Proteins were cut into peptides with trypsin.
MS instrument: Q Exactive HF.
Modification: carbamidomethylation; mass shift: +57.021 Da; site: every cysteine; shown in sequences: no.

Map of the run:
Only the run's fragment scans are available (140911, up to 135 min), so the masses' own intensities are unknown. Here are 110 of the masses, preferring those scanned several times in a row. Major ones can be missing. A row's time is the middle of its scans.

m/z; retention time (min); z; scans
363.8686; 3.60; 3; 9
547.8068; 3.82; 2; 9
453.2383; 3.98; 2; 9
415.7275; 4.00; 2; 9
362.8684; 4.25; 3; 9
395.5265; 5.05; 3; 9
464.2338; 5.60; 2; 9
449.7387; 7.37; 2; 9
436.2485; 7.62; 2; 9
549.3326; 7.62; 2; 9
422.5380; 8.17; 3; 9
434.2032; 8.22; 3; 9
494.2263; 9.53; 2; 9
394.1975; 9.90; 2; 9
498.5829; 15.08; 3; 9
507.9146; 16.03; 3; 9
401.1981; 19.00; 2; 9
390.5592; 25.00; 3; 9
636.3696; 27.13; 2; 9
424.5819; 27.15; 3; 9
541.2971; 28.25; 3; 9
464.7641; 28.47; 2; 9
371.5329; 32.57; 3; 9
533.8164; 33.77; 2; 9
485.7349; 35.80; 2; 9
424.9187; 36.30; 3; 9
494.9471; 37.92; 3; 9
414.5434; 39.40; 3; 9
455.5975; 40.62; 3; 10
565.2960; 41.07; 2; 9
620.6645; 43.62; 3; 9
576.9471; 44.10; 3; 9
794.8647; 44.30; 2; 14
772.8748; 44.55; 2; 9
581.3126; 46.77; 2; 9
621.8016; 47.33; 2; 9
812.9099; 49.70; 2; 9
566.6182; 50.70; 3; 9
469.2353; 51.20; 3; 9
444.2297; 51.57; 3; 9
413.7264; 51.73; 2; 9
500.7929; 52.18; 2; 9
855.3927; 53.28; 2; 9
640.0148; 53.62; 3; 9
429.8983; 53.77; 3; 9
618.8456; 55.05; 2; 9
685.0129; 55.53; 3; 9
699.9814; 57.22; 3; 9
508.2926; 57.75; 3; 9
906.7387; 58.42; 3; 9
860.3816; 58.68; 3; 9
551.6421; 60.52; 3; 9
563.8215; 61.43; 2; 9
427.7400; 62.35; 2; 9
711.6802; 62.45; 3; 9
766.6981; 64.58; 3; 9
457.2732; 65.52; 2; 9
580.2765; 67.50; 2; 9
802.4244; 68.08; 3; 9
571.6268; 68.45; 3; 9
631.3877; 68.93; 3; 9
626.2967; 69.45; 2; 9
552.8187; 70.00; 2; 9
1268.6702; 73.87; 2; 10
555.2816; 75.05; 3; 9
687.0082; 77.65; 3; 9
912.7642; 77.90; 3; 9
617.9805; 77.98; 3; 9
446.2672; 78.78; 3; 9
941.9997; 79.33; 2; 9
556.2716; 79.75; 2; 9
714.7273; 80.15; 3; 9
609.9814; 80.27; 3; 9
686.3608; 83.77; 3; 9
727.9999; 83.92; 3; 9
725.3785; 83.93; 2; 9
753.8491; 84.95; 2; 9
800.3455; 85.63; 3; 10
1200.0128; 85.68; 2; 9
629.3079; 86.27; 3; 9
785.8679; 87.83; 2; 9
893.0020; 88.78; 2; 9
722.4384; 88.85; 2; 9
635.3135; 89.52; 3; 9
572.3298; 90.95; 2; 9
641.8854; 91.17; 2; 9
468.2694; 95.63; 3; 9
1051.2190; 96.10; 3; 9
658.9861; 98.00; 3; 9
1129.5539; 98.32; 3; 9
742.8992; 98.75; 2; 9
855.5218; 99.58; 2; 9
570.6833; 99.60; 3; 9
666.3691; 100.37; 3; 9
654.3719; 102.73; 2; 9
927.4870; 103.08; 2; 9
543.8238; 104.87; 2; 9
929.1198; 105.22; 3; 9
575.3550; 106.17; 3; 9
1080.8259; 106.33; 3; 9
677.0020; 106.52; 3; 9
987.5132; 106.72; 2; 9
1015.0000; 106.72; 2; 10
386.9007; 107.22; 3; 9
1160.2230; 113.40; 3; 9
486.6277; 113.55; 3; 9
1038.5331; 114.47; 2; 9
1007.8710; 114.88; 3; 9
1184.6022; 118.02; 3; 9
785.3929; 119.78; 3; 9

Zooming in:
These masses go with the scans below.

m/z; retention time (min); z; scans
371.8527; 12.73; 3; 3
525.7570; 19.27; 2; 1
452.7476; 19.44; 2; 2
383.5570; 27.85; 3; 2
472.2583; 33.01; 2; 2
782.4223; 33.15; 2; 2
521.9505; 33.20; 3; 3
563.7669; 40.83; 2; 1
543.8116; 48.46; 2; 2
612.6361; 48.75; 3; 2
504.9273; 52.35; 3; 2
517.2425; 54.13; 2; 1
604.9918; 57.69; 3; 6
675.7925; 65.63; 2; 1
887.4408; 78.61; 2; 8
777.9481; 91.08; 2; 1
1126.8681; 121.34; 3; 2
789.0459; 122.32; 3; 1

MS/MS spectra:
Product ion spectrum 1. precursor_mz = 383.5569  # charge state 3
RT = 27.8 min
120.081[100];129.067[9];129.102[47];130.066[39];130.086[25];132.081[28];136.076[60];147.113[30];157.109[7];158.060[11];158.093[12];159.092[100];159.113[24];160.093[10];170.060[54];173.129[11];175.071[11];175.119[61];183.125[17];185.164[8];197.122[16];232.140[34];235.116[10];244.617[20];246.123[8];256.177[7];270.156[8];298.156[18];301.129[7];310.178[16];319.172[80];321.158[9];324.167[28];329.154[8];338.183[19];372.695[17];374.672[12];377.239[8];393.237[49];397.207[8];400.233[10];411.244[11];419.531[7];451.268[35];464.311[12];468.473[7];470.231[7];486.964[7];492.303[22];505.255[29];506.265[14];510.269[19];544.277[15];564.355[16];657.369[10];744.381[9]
First choice: RVHVIFSYK
Confidence in the match: very strong, 99%
Peak identities: y1 = 147.113; y2 = 310.178; y3 = 397.207; y4 = 544.277; y5 = 657.369; b2 = 256.177; b3 = 393.237; b3++ = 197.122; b4 = 492.303; y1-H2O = 129.102; y1-NH3 = 130.086; b2-NH3++ = 120.081; b7-H2O++ = 411.244; a4 = 464.311; imm Y = 136.076

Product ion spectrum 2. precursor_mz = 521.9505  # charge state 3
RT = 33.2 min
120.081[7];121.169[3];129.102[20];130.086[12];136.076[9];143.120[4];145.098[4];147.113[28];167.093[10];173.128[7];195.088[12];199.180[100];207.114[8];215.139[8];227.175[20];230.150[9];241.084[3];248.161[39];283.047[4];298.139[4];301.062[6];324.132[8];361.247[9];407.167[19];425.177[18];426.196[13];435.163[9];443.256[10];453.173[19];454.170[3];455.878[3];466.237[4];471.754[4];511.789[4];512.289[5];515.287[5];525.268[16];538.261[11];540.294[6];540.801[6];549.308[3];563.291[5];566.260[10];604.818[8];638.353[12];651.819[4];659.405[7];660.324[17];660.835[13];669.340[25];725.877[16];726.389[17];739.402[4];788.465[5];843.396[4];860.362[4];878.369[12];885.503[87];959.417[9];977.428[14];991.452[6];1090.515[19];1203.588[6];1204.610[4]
First choice: LLEEGHPEAQVITK
Confidence in the match: very strong, 99%
Peak identities: y1 = 147.113; y2 = 248.161; y3 = 361.247; y6 = 659.405; y7 = 788.465; y8 = 885.503; y8++ = 443.256; y9++ = 511.789; y10++ = 540.294; y11++ = 604.818; y12++ = 669.340; y13++ = 725.877; b2 = 227.175; b11 = 1203.588; y1-H2O = 129.102; y1-NH3 = 130.086; y2-H2O = 230.150; y12-H2O++ = 660.324; y12-NH3++ = 660.835; a2 = 199.180; GH-CO internal = 167.093; GH internal = 195.088; IT internal = 215.139; PEA internal = 298.139; EGH internal = 324.132; PEAQ internal = 426.196; EEGH internal = 453.173; PEAQV internal = 525.268; PEAQVI internal = 638.353; y9++ isotope = 512.289

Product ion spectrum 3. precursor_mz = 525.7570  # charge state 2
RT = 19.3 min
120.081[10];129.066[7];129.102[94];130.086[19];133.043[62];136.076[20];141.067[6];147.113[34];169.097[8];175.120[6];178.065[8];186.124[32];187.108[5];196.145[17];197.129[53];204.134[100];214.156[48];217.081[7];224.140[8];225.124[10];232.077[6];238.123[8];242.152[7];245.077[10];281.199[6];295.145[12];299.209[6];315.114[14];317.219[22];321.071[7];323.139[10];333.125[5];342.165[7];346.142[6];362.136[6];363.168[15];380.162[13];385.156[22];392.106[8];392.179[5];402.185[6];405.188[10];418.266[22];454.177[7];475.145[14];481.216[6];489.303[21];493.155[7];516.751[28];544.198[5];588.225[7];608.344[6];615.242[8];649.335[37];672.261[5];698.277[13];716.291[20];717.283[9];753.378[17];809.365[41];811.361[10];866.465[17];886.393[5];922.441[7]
First choice: QLCCATIGK
Confidence in the match: very strong, 99%
Peak identities: y1 = 147.113; y2 = 204.134; y3 = 317.219; y4 = 418.266; y5 = 489.303; y6 = 649.335; y7 = 809.365; y7++ = 405.188; y8 = 922.441; b2 = 242.152; b3 = 402.185; y1-H2O = 129.102; y1-NH3 = 130.086; y2-H2O = 186.124; y2-NH3 = 187.108; y3-H2O = 299.209; b2-H2O = 224.140; b2-NH3 = 225.124; b3-NH3 = 385.156; b4-H2O = 544.198; b5-H2O = 615.242; b6-H2O = 716.291; b8-H2O = 886.393; a2 = 214.156; prec-H2O++ = 516.751; CA internal = 232.077; CAT-H2O internal = 315.114; CC internal = 321.071; CAT internal = 333.125; CCA internal = 392.106; CCAT internal = 493.155; imm C(cam) = 133.043

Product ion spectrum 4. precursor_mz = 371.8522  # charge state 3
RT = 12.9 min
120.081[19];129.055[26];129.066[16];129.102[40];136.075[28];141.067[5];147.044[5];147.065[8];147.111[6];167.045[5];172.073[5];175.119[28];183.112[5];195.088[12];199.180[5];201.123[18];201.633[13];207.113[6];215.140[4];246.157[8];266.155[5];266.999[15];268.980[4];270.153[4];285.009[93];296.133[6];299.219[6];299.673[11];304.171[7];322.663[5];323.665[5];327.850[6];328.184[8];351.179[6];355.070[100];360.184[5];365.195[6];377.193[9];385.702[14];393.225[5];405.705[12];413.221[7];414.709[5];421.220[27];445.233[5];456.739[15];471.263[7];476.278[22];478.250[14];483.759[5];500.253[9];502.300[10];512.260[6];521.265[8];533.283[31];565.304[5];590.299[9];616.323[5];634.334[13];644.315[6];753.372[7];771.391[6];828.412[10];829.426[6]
First choice: NSAAYFRER
Confidence in the match: very strong, 98%
Peak identities: y1 = 175.119; y4++ = 304.171; y5++ = 385.702; y6++ = 421.220; y7++ = 456.739; y8++ = 500.253; b7++ = 405.705; y4-NH3 = 590.299; y5-NH3 = 753.372; y5-NH3++ = 377.193; imm F = 120.081; imm Y = 136.075

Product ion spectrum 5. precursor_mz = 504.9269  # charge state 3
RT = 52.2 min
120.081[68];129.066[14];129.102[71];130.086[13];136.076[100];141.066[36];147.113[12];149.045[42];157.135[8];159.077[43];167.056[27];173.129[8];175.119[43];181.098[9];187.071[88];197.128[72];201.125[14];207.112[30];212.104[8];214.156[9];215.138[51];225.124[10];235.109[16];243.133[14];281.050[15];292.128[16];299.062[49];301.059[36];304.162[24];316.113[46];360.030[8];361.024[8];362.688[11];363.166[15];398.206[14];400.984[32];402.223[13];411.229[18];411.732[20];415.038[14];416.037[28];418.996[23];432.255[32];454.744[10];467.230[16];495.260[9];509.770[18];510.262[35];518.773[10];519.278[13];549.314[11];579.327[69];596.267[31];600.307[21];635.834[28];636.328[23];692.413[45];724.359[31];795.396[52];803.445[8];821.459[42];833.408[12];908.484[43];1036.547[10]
First choice: ELAYQIAKEYER
Confidence in the match: very strong, 99%
Peak identities: y1 = 175.119; y2 = 304.162; y3 = 467.230; y4 = 596.267; y5 = 724.359; y5++ = 362.688; y6 = 795.396; y6++ = 398.206; y7 = 908.484; y7++ = 454.744; y8 = 1036.547; y8++ = 518.773; y9++ = 600.307; y10++ = 635.834; b2 = 243.133; y8-H2O++ = 509.770; y8-NH3++ = 510.262; b2-H2O = 225.124; a2 = 215.138; AYQ internal = 363.166; imm Y = 136.076; y8++ isotope = 519.278

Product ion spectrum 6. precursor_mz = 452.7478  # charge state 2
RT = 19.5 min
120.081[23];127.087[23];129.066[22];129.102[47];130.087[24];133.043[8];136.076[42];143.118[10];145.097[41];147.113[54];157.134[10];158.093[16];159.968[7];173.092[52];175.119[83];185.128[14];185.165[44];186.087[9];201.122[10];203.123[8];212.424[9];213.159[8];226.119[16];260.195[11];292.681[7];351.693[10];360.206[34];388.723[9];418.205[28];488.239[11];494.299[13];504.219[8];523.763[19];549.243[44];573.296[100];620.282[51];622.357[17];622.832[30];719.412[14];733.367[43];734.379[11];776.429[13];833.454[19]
First choice: AGGPQYALK
Confidence in the match: very strong, 99%
Peak identities: y1 = 147.113; y2 = 260.195; y4 = 494.299; y5 = 622.357; y6 = 719.412; y6++ = 360.206; y7 = 776.429; y7++ = 388.723; y8 = 833.454; b2 = 129.066; b3 = 186.087; y1-H2O = 129.102; y1-NH3 = 130.087; y6-NH3++ = 351.693; a3 = 158.093; imm Y = 136.076

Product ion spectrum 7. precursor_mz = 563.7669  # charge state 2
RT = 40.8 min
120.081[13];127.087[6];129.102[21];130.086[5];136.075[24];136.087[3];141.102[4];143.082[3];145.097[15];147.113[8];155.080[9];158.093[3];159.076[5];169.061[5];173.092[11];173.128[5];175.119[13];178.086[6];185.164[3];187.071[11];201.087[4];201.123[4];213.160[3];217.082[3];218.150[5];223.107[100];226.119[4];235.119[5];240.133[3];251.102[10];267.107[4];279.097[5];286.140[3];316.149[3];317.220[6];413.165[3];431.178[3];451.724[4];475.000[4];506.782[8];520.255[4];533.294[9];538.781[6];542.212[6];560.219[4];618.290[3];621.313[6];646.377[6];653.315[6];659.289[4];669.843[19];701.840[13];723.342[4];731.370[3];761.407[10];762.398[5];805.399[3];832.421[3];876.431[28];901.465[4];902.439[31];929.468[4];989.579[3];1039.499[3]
First choice: SYDDLSEVAK
Confidence in the match: very strong, 99%
Peak identities: y1 = 147.113; y2 = 218.150; y3 = 317.220; y5 = 533.294; y6 = 646.377; y7 = 761.407; y8 = 876.431; y9 = 1039.499; y9++ = 520.255; b2 = 251.102; y1-H2O = 129.102; y1-NH3 = 130.086; y2-NH3 = 201.123; a2 = 223.107; SE internal = 217.082; YD internal = 279.097; DLS internal = 316.149; DDLS internal = 431.178; imm Y = 136.075

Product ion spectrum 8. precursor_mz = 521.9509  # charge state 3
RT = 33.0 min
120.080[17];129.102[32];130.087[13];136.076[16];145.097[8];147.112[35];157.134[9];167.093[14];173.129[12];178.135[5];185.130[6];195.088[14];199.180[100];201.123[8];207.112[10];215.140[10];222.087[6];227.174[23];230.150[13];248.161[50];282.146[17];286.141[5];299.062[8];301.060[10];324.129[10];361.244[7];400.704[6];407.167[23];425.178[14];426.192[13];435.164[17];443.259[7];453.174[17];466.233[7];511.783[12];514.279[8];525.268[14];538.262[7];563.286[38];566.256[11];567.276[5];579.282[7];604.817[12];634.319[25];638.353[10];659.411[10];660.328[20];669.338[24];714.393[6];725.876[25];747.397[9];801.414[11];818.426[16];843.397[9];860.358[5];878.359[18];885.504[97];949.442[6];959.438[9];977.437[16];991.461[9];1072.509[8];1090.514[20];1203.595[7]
Same precursor as scan 2 and at about the same time. The peaks in common include scan 2's y3, y6, y8, y8++, y9++, y11++, y12++ and y13++.
First choice: LLEEGHPEAQVITK
Confidence in the match: very strong, 99%
Peak identities: y1 = 147.112; y2 = 248.161; y3 = 361.244; y6 = 659.411; y8 = 885.504; y8++ = 443.259; y9++ = 511.783; y11++ = 604.817; y12++ = 669.338; y13++ = 725.876; b2 = 227.174; b11 = 1203.595; y1-H2O = 129.102; y1-NH3 = 130.087; y2-H2O = 230.150; y12-H2O++ = 660.328; a2 = 199.180; GH-CO internal = 167.093; GH internal = 195.088; IT internal = 215.140; EGH internal = 324.129; EEGH internal = 453.174; PEAQV internal = 525.268; PEAQVI internal = 638.353

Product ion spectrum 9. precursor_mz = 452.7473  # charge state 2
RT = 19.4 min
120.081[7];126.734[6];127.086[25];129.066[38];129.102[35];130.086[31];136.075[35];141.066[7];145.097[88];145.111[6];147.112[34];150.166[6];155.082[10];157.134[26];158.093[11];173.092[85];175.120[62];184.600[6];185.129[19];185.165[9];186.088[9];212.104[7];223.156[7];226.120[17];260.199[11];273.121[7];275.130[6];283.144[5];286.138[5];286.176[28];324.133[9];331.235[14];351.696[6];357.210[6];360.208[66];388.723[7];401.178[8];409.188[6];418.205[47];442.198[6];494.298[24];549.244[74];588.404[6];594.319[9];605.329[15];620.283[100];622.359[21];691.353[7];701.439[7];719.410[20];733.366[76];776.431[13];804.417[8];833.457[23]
The same precursor as scan 6 and at about the same time. The peaks in common include scan 6's y2, y4, y5, y6, y6++, y7, y7++ and y8.
First choice: AGGPQYALK
Confidence in the match: very strong, 99%
Peak identities: y1 = 147.112; y2 = 260.199; y3 = 331.235; y4 = 494.298; y5 = 622.359; y6 = 719.410; y6++ = 360.208; y7 = 776.431; y7++ = 388.723; y8 = 833.457; b2 = 129.066; b3 = 186.088; b4 = 283.144; y1-H2O = 129.102; y1-NH3 = 130.086; y5-NH3 = 605.329; y6-NH3++ = 351.696; a3 = 158.093; GGP internal = 212.104; imm Y = 136.075

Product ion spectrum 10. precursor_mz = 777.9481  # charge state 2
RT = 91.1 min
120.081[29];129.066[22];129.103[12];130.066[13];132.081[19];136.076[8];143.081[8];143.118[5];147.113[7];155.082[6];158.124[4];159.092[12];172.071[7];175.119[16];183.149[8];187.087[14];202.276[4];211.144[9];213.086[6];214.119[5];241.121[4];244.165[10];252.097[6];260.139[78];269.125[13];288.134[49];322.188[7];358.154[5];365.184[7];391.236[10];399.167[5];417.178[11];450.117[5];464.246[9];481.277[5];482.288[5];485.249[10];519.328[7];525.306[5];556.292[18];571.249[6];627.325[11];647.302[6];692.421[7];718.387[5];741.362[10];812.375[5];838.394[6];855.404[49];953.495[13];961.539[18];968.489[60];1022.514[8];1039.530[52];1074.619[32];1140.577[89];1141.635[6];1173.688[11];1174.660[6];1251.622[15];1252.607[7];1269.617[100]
First choice: NGPLVILDDVKFPK
Confidence in the match: very strong, 99%
Peak identities: y1 = 147.113; y2 = 244.165; y3 = 391.236; y4 = 519.328; y8 = 961.539; y9 = 1074.619; y10 = 1173.688; y12++ = 692.421; b2 = 172.071; b3 = 269.125; b5 = 481.277; y1-H2O = 129.103; b3-NH3 = 252.097; b4-NH3 = 365.184; b5-NH3 = 464.246; imm F = 120.081

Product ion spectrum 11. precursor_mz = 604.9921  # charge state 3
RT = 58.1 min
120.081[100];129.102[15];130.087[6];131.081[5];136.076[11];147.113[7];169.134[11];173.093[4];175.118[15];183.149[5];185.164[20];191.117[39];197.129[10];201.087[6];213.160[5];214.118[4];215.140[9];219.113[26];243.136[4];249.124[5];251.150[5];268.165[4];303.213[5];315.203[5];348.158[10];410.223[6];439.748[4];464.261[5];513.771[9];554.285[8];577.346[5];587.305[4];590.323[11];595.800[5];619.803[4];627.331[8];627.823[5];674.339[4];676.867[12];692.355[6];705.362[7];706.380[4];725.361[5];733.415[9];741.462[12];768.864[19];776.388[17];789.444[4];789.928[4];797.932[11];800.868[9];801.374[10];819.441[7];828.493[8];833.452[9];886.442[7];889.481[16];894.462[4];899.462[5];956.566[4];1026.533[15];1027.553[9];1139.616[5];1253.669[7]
First choice: FAEIVNLHLADGSE(me)RK
Confidence in the match: moderate, 80%
Alternatives: FAEIVNLHLADGSER(me)K [very weak, 5%]; something else [very weak, 15%]
The peaks do not settle the modification site.
Peak identities for the leading candidate: y1 = 147.113; y2 = 303.213; y5 = 590.323; y6 = 705.362; y7 = 776.388; y8 = 889.481; y9 = 1026.533; y9++ = 513.771; y10 = 1139.616; y11 = 1253.669; y11++ = 627.331; y12++ = 676.867; y13++ = 733.415; y14++ = 797.932; y15++ = 833.452; b2 = 219.113; b3 = 348.158; b6 = 674.339; y1-H2O = 129.102; y1-NH3 = 130.087; a2 = 191.117; AE-CO internal = 173.093; IV-CO internal = 185.164; AE internal = 201.087; IV internal = 213.160; VN internal = 214.118; EI-CO internal = 215.140; EI internal = 243.136; LH internal = 251.150; VNLH internal = 464.261; imm F = 120.081

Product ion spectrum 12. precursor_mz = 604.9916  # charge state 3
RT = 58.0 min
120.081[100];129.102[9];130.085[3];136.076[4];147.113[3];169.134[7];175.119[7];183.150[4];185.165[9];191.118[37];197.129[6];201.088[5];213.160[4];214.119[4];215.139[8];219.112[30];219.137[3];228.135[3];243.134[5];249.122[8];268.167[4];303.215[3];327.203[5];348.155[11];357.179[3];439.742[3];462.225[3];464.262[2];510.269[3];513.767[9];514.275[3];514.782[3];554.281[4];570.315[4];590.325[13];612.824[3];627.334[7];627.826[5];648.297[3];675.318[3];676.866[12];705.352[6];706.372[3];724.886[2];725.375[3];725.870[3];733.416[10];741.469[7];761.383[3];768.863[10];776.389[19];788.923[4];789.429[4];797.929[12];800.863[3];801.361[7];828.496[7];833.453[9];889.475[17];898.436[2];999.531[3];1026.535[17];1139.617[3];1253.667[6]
First choice: FAEIVNLHLADGSE(me)RK
Confidence in the match: moderate, 80%
Alternatives: something else [very weak, 20%]
Peak identities: y1 = 147.113; y2 = 303.215; y5 = 590.325; y6 = 705.352; y7 = 776.389; y8 = 889.475; y9 = 1026.535; y9++ = 513.767; y10 = 1139.617; y10++ = 570.315; y11 = 1253.667; y11++ = 627.334; y12++ = 676.866; y13++ = 733.416; y14++ = 797.929; y15++ = 833.453; b2 = 219.112; b3 = 348.155; y1-H2O = 129.102; y1-NH3 = 130.085; y14-H2O++ = 788.923; a2 = 191.118; IV-CO internal = 185.165; AE internal = 201.088; IV internal = 213.160; VN internal = 214.119; EI-CO internal = 215.139; NL internal = 228.135; EI internal = 243.134; IVN internal = 327.203; LADG internal = 357.179; VNLH internal = 464.262; imm F = 120.081; y14-H2O++ isotope = 789.429

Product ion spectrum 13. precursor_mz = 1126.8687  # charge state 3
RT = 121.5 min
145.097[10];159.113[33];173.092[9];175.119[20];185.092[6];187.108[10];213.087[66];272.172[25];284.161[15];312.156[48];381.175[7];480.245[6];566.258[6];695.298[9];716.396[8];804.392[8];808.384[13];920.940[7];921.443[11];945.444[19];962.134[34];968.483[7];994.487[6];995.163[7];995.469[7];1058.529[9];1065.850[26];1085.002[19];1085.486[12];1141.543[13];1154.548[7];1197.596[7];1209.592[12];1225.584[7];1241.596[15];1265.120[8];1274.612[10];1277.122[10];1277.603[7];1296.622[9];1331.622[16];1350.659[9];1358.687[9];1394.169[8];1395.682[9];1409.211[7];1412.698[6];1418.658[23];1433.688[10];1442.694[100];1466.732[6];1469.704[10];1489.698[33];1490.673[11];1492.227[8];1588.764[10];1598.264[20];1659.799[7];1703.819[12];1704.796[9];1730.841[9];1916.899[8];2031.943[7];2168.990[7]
First choice: TADNCTGLQGFLIFHSFGGGTGSGFTSLLMER
Confidence in the match: strong, 90%
Peak identities: y1 = 175.119; y11 = 1197.596; y14 = 1412.698; y15 = 1469.704; y17 = 1703.819; y18++ = 920.940; y19++ = 994.487; y23++ = 1209.592; y26++ = 1358.687; y27++ = 1409.211; b2 = 173.092; y14-NH3 = 1395.682; y24-NH3++ = 1265.120; b23-H2O++ = 1154.548; a2 = 145.097; y18++ isotope = 921.443

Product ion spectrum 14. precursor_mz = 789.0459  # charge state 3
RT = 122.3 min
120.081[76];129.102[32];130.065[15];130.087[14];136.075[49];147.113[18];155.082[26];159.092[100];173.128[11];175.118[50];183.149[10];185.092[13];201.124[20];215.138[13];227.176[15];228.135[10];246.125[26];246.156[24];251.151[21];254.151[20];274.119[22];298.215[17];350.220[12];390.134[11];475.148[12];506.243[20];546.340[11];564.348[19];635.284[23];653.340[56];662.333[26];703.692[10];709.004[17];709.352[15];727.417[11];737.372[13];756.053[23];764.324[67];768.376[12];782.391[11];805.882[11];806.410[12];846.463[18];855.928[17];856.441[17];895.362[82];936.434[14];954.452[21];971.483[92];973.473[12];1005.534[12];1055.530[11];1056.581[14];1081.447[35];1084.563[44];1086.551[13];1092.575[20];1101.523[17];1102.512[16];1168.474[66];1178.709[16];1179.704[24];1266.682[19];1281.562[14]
First choice: HLVLTYEDLLSWMEEMEAR
Confidence in the match: very strong, 99%
Peak identities: y1 = 175.118; y2 = 246.156; y4 = 506.243; y5 = 635.284; y6 = 764.324; y7 = 895.362; y8 = 1081.447; y9 = 1168.474; y10 = 1281.562; b2 = 251.151; b3 = 350.220; b5 = 564.348; b6 = 727.417; b8 = 971.483; b9 = 1084.563; b5-H2O = 546.340; b11-H2O = 1266.682; LS-CO internal = 173.128; LS internal = 201.124; LT internal = 215.138; LL internal = 227.176; SW-CO internal = 246.125; SW internal = 274.119; MEE internal = 390.134; imm Y = 136.075; imm W = 159.092

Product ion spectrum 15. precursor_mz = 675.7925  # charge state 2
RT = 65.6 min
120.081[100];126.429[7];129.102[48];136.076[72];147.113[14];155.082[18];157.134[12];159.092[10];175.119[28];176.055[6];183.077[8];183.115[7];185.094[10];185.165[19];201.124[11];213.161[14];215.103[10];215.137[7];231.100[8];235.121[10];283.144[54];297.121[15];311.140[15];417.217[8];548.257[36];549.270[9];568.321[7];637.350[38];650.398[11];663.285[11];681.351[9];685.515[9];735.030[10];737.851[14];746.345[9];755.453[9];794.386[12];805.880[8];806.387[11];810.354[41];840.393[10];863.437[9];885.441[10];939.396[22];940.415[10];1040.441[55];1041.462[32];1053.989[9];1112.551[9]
First choice: FYTEFDMGNAR
Confidence in the match: very strong, 99%
Peak identities: y1 = 175.119; y4 = 417.217; y5 = 548.257; y6 = 663.285; y7 = 810.354; y8 = 939.396; y9 = 1040.441; b2 = 311.140; a2 = 283.144; imm F = 120.081; imm Y = 136.076

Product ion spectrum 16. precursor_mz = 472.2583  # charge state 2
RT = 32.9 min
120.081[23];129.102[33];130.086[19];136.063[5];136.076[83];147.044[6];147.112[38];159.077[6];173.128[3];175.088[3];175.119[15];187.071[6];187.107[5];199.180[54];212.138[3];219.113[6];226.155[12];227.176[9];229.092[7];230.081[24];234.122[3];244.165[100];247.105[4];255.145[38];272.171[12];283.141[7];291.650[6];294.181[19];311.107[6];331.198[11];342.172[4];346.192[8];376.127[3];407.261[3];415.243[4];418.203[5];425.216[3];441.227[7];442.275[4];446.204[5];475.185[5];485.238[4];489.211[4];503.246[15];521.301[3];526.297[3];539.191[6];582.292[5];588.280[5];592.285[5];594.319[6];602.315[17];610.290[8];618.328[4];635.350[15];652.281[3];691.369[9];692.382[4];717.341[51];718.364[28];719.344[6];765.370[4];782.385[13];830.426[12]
First choice: LLDVGDSPK
Confidence in the match: very strong, 99%
Peak identities: y1 = 147.112; y2 = 244.165; y3 = 331.198; y5 = 503.246; y6 = 602.315; y7 = 717.341; y8 = 830.426; b2 = 227.176; y1-H2O = 129.102; y1-NH3 = 130.086; y2-H2O = 226.155; y5-H2O = 485.238; a2 = 199.180
Further peaks fit a co-eluting peptide: YM(ox)NNIFK/2 at m/z 473.23, with y2 = 294.181; b2 = 311.107; b4 = 539.191; y5 = 635.350; b5 = 652.281; y6 = 782.385

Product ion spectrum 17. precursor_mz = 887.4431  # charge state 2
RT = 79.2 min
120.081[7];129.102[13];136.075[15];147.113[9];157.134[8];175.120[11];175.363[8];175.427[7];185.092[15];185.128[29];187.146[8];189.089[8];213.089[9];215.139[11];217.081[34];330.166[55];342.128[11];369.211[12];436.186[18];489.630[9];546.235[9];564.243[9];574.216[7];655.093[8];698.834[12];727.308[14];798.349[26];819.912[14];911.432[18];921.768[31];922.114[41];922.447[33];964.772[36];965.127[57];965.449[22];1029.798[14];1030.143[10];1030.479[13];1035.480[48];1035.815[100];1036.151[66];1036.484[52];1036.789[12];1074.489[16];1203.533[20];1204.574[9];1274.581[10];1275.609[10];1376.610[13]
First choice: LALTTAEYLAYQCEK
Confidence in the match: very strong, 99%
Peak identities: y1 = 147.113; y3 = 436.186; y4 = 564.243; y5 = 727.308; y6 = 798.349; y7 = 911.432; y8 = 1074.489; y9 = 1203.533; y10 = 1274.581; b2 = 185.128; y1-H2O = 129.102; y4-H2O = 546.235; a2 = 157.134; imm Y = 136.075

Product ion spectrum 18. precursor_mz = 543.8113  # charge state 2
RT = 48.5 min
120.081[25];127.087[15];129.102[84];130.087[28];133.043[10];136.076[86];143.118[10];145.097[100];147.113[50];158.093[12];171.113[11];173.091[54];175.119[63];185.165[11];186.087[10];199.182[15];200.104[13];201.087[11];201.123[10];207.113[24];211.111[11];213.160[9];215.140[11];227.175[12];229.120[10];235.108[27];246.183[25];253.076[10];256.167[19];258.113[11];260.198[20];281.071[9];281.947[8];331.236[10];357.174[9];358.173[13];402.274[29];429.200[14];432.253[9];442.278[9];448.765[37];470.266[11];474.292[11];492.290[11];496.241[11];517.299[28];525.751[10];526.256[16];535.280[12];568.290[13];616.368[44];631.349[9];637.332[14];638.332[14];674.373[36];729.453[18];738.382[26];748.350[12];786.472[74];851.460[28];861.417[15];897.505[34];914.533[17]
First choice: TAQGIVDAALK
Confidence in the match: very strong, 99%
Peak identities: y1 = 147.113; y2 = 260.198; y3 = 331.236; y4 = 402.274; y5 = 517.299; y6 = 616.368; y7 = 729.453; y8 = 786.472; y9 = 914.533; b2 = 173.091; b4 = 358.173; y1-H2O = 129.102; y1-NH3 = 130.087; y9-NH3 = 897.505; y9-H2O++ = 448.765; b8-H2O = 738.382; a2 = 145.097; GI-CO internal = 143.118; QG-CO internal = 158.093; GI internal = 171.113; IV-CO internal = 185.165; QG internal = 186.087; AQ internal = 200.104; IV internal = 213.160; AAL internal = 256.167

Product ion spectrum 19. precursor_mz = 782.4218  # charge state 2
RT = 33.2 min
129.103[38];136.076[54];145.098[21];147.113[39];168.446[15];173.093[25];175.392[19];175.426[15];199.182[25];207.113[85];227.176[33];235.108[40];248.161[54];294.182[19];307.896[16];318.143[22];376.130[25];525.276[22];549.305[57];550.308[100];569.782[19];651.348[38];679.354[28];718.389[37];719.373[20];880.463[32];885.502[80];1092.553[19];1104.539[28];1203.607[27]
Same neutral mass as scan 2, in a different charge state and at about the same time. Shared peaks include scan 2's b2, b11, y1, y2 and y8.
First choice: LLEEGHPEAQVITK
Confidence in the match: strong, 90%
Peak identities: y1 = 147.113; y2 = 248.161; y8 = 885.502; b2 = 227.176; b6 = 679.354; b10 = 1104.539; b11 = 1203.607; y1-H2O = 129.103; a2 = 199.182; a6 = 651.348

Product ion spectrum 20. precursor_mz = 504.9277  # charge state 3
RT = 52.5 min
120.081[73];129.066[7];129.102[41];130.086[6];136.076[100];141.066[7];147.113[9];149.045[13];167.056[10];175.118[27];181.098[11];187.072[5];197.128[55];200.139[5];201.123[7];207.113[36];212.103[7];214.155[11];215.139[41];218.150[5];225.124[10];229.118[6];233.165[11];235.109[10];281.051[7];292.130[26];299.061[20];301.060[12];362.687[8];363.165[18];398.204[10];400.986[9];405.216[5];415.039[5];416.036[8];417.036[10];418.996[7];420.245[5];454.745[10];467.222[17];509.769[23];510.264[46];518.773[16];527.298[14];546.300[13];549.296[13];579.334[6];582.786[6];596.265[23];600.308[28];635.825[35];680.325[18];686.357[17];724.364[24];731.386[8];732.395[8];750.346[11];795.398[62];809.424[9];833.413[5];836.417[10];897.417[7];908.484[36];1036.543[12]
The same precursor as scan 5 and at about the same time. Recurring here: scan 5's y6, y6++, y7, y7++, y8, y8++, y9++ and y10++.
First choice: ELAYQIAKEYER
Confidence in the match: very strong, 99%
Peak identities: y1 = 175.118; y3 = 467.222; y4 = 596.265; y5 = 724.364; y5++ = 362.687; y6 = 795.398; y6++ = 398.204; y7 = 908.484; y7++ = 454.745; y8 = 1036.543; y8++ = 518.773; y9++ = 600.308; y10++ = 635.825; y8-H2O++ = 509.769; y8-NH3++ = 510.264; b2-H2O = 225.124; a2 = 215.139; AK internal = 200.139; AY-CO internal = 207.113; AY internal = 235.109; YQ internal = 292.130; AYQ internal = 363.165; YQI internal = 405.216; imm Y = 136.076

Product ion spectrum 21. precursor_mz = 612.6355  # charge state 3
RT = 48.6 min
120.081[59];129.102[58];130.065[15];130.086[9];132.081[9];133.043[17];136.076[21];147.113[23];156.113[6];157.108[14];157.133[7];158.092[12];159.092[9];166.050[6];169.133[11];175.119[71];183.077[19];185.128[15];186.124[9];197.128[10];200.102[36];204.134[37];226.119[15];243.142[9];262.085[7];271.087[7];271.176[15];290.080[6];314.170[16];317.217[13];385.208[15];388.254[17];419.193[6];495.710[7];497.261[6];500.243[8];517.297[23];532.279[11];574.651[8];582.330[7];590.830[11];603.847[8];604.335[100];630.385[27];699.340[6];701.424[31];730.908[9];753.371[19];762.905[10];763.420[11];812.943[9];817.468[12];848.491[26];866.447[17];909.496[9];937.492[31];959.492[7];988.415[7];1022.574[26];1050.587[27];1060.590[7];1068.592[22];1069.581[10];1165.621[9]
First choice: AQNKEQCEFAVE(me)AIGK
Confidence in the match: weak, 40%
Alternatives: something else [weak, 60%]
Peak identities: y1 = 147.113; y2 = 204.134; y3 = 317.217; y4 = 388.254; y6 = 630.385; y7 = 701.424; y8 = 848.491; b2 = 200.102; b6 = 699.340; b8 = 988.415; y1-H2O = 129.102; y1-NH3 = 130.086; y2-H2O = 186.124; y13-NH3++ = 753.371; b2-NH3 = 183.077; AVE(me) internal = 314.170; AVE(me)A internal = 385.208; QNKE internal = 500.243; imm F = 120.081; imm C(cam) = 133.043

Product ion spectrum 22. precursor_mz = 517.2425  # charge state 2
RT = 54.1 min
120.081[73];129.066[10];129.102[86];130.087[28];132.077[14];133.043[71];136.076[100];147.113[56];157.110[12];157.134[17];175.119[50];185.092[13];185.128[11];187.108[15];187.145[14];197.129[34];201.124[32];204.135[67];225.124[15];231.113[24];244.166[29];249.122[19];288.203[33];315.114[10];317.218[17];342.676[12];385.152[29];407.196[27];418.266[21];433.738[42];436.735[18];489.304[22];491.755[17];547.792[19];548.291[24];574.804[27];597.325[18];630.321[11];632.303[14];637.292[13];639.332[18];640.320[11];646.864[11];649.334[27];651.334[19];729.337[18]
Against scan 3, this peptide measures about 17.03 Da lighter. The peaks in common include that scan's y1, y2, y3, y4, y5 and y6. Moved by the same mass: scan 3's b2 to 225.124, b3 to 385.152.
First choice: (pyro)-QLCCATIGK
Confidence in the match: very strong, 99%
Peak identities: y1 = 147.113; y2 = 204.135; y3 = 317.218; y4 = 418.266; y5 = 489.304; y6 = 649.334; b2 = 225.124; b3 = 385.152; y1-H2O = 129.102; y1-NH3 = 130.087; y2-NH3 = 187.108; y4-NH3++ = 201.124; y6-NH3 = 632.303; a2 = 197.129; imm C(cam) = 133.043

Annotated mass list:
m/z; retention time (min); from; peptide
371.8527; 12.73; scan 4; NSAAYFRER
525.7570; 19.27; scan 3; QLCCATIGK
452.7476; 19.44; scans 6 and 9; AGGPQYALK
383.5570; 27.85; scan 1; RVHVIFSYK
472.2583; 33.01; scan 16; LLDVGDSPK
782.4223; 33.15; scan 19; LLEEGHPEAQVITK
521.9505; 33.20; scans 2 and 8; LLEEGHPEAQVITK
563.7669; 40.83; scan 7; SYDDLSEVAK
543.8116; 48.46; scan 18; TAQGIVDAALK
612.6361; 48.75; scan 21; AQNKEQCEFAVE(me)AIGK (only a guess)
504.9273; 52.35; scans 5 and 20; ELAYQIAKEYER
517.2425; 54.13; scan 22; (pyro)-QLCCATIGK
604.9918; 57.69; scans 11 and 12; FAEIVNLHLADGSE(me)RK (uncertain)
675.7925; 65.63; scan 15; FYTEFDMGNAR
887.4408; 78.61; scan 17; LALTTAEYLAYQCEK
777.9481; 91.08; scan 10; NGPLVILDDVKFPK
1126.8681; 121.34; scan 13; TADNCTGLQGFLIFHSFGGGTGSGFTSLLMER
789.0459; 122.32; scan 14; HLVLTYEDLLSWMEEMEAR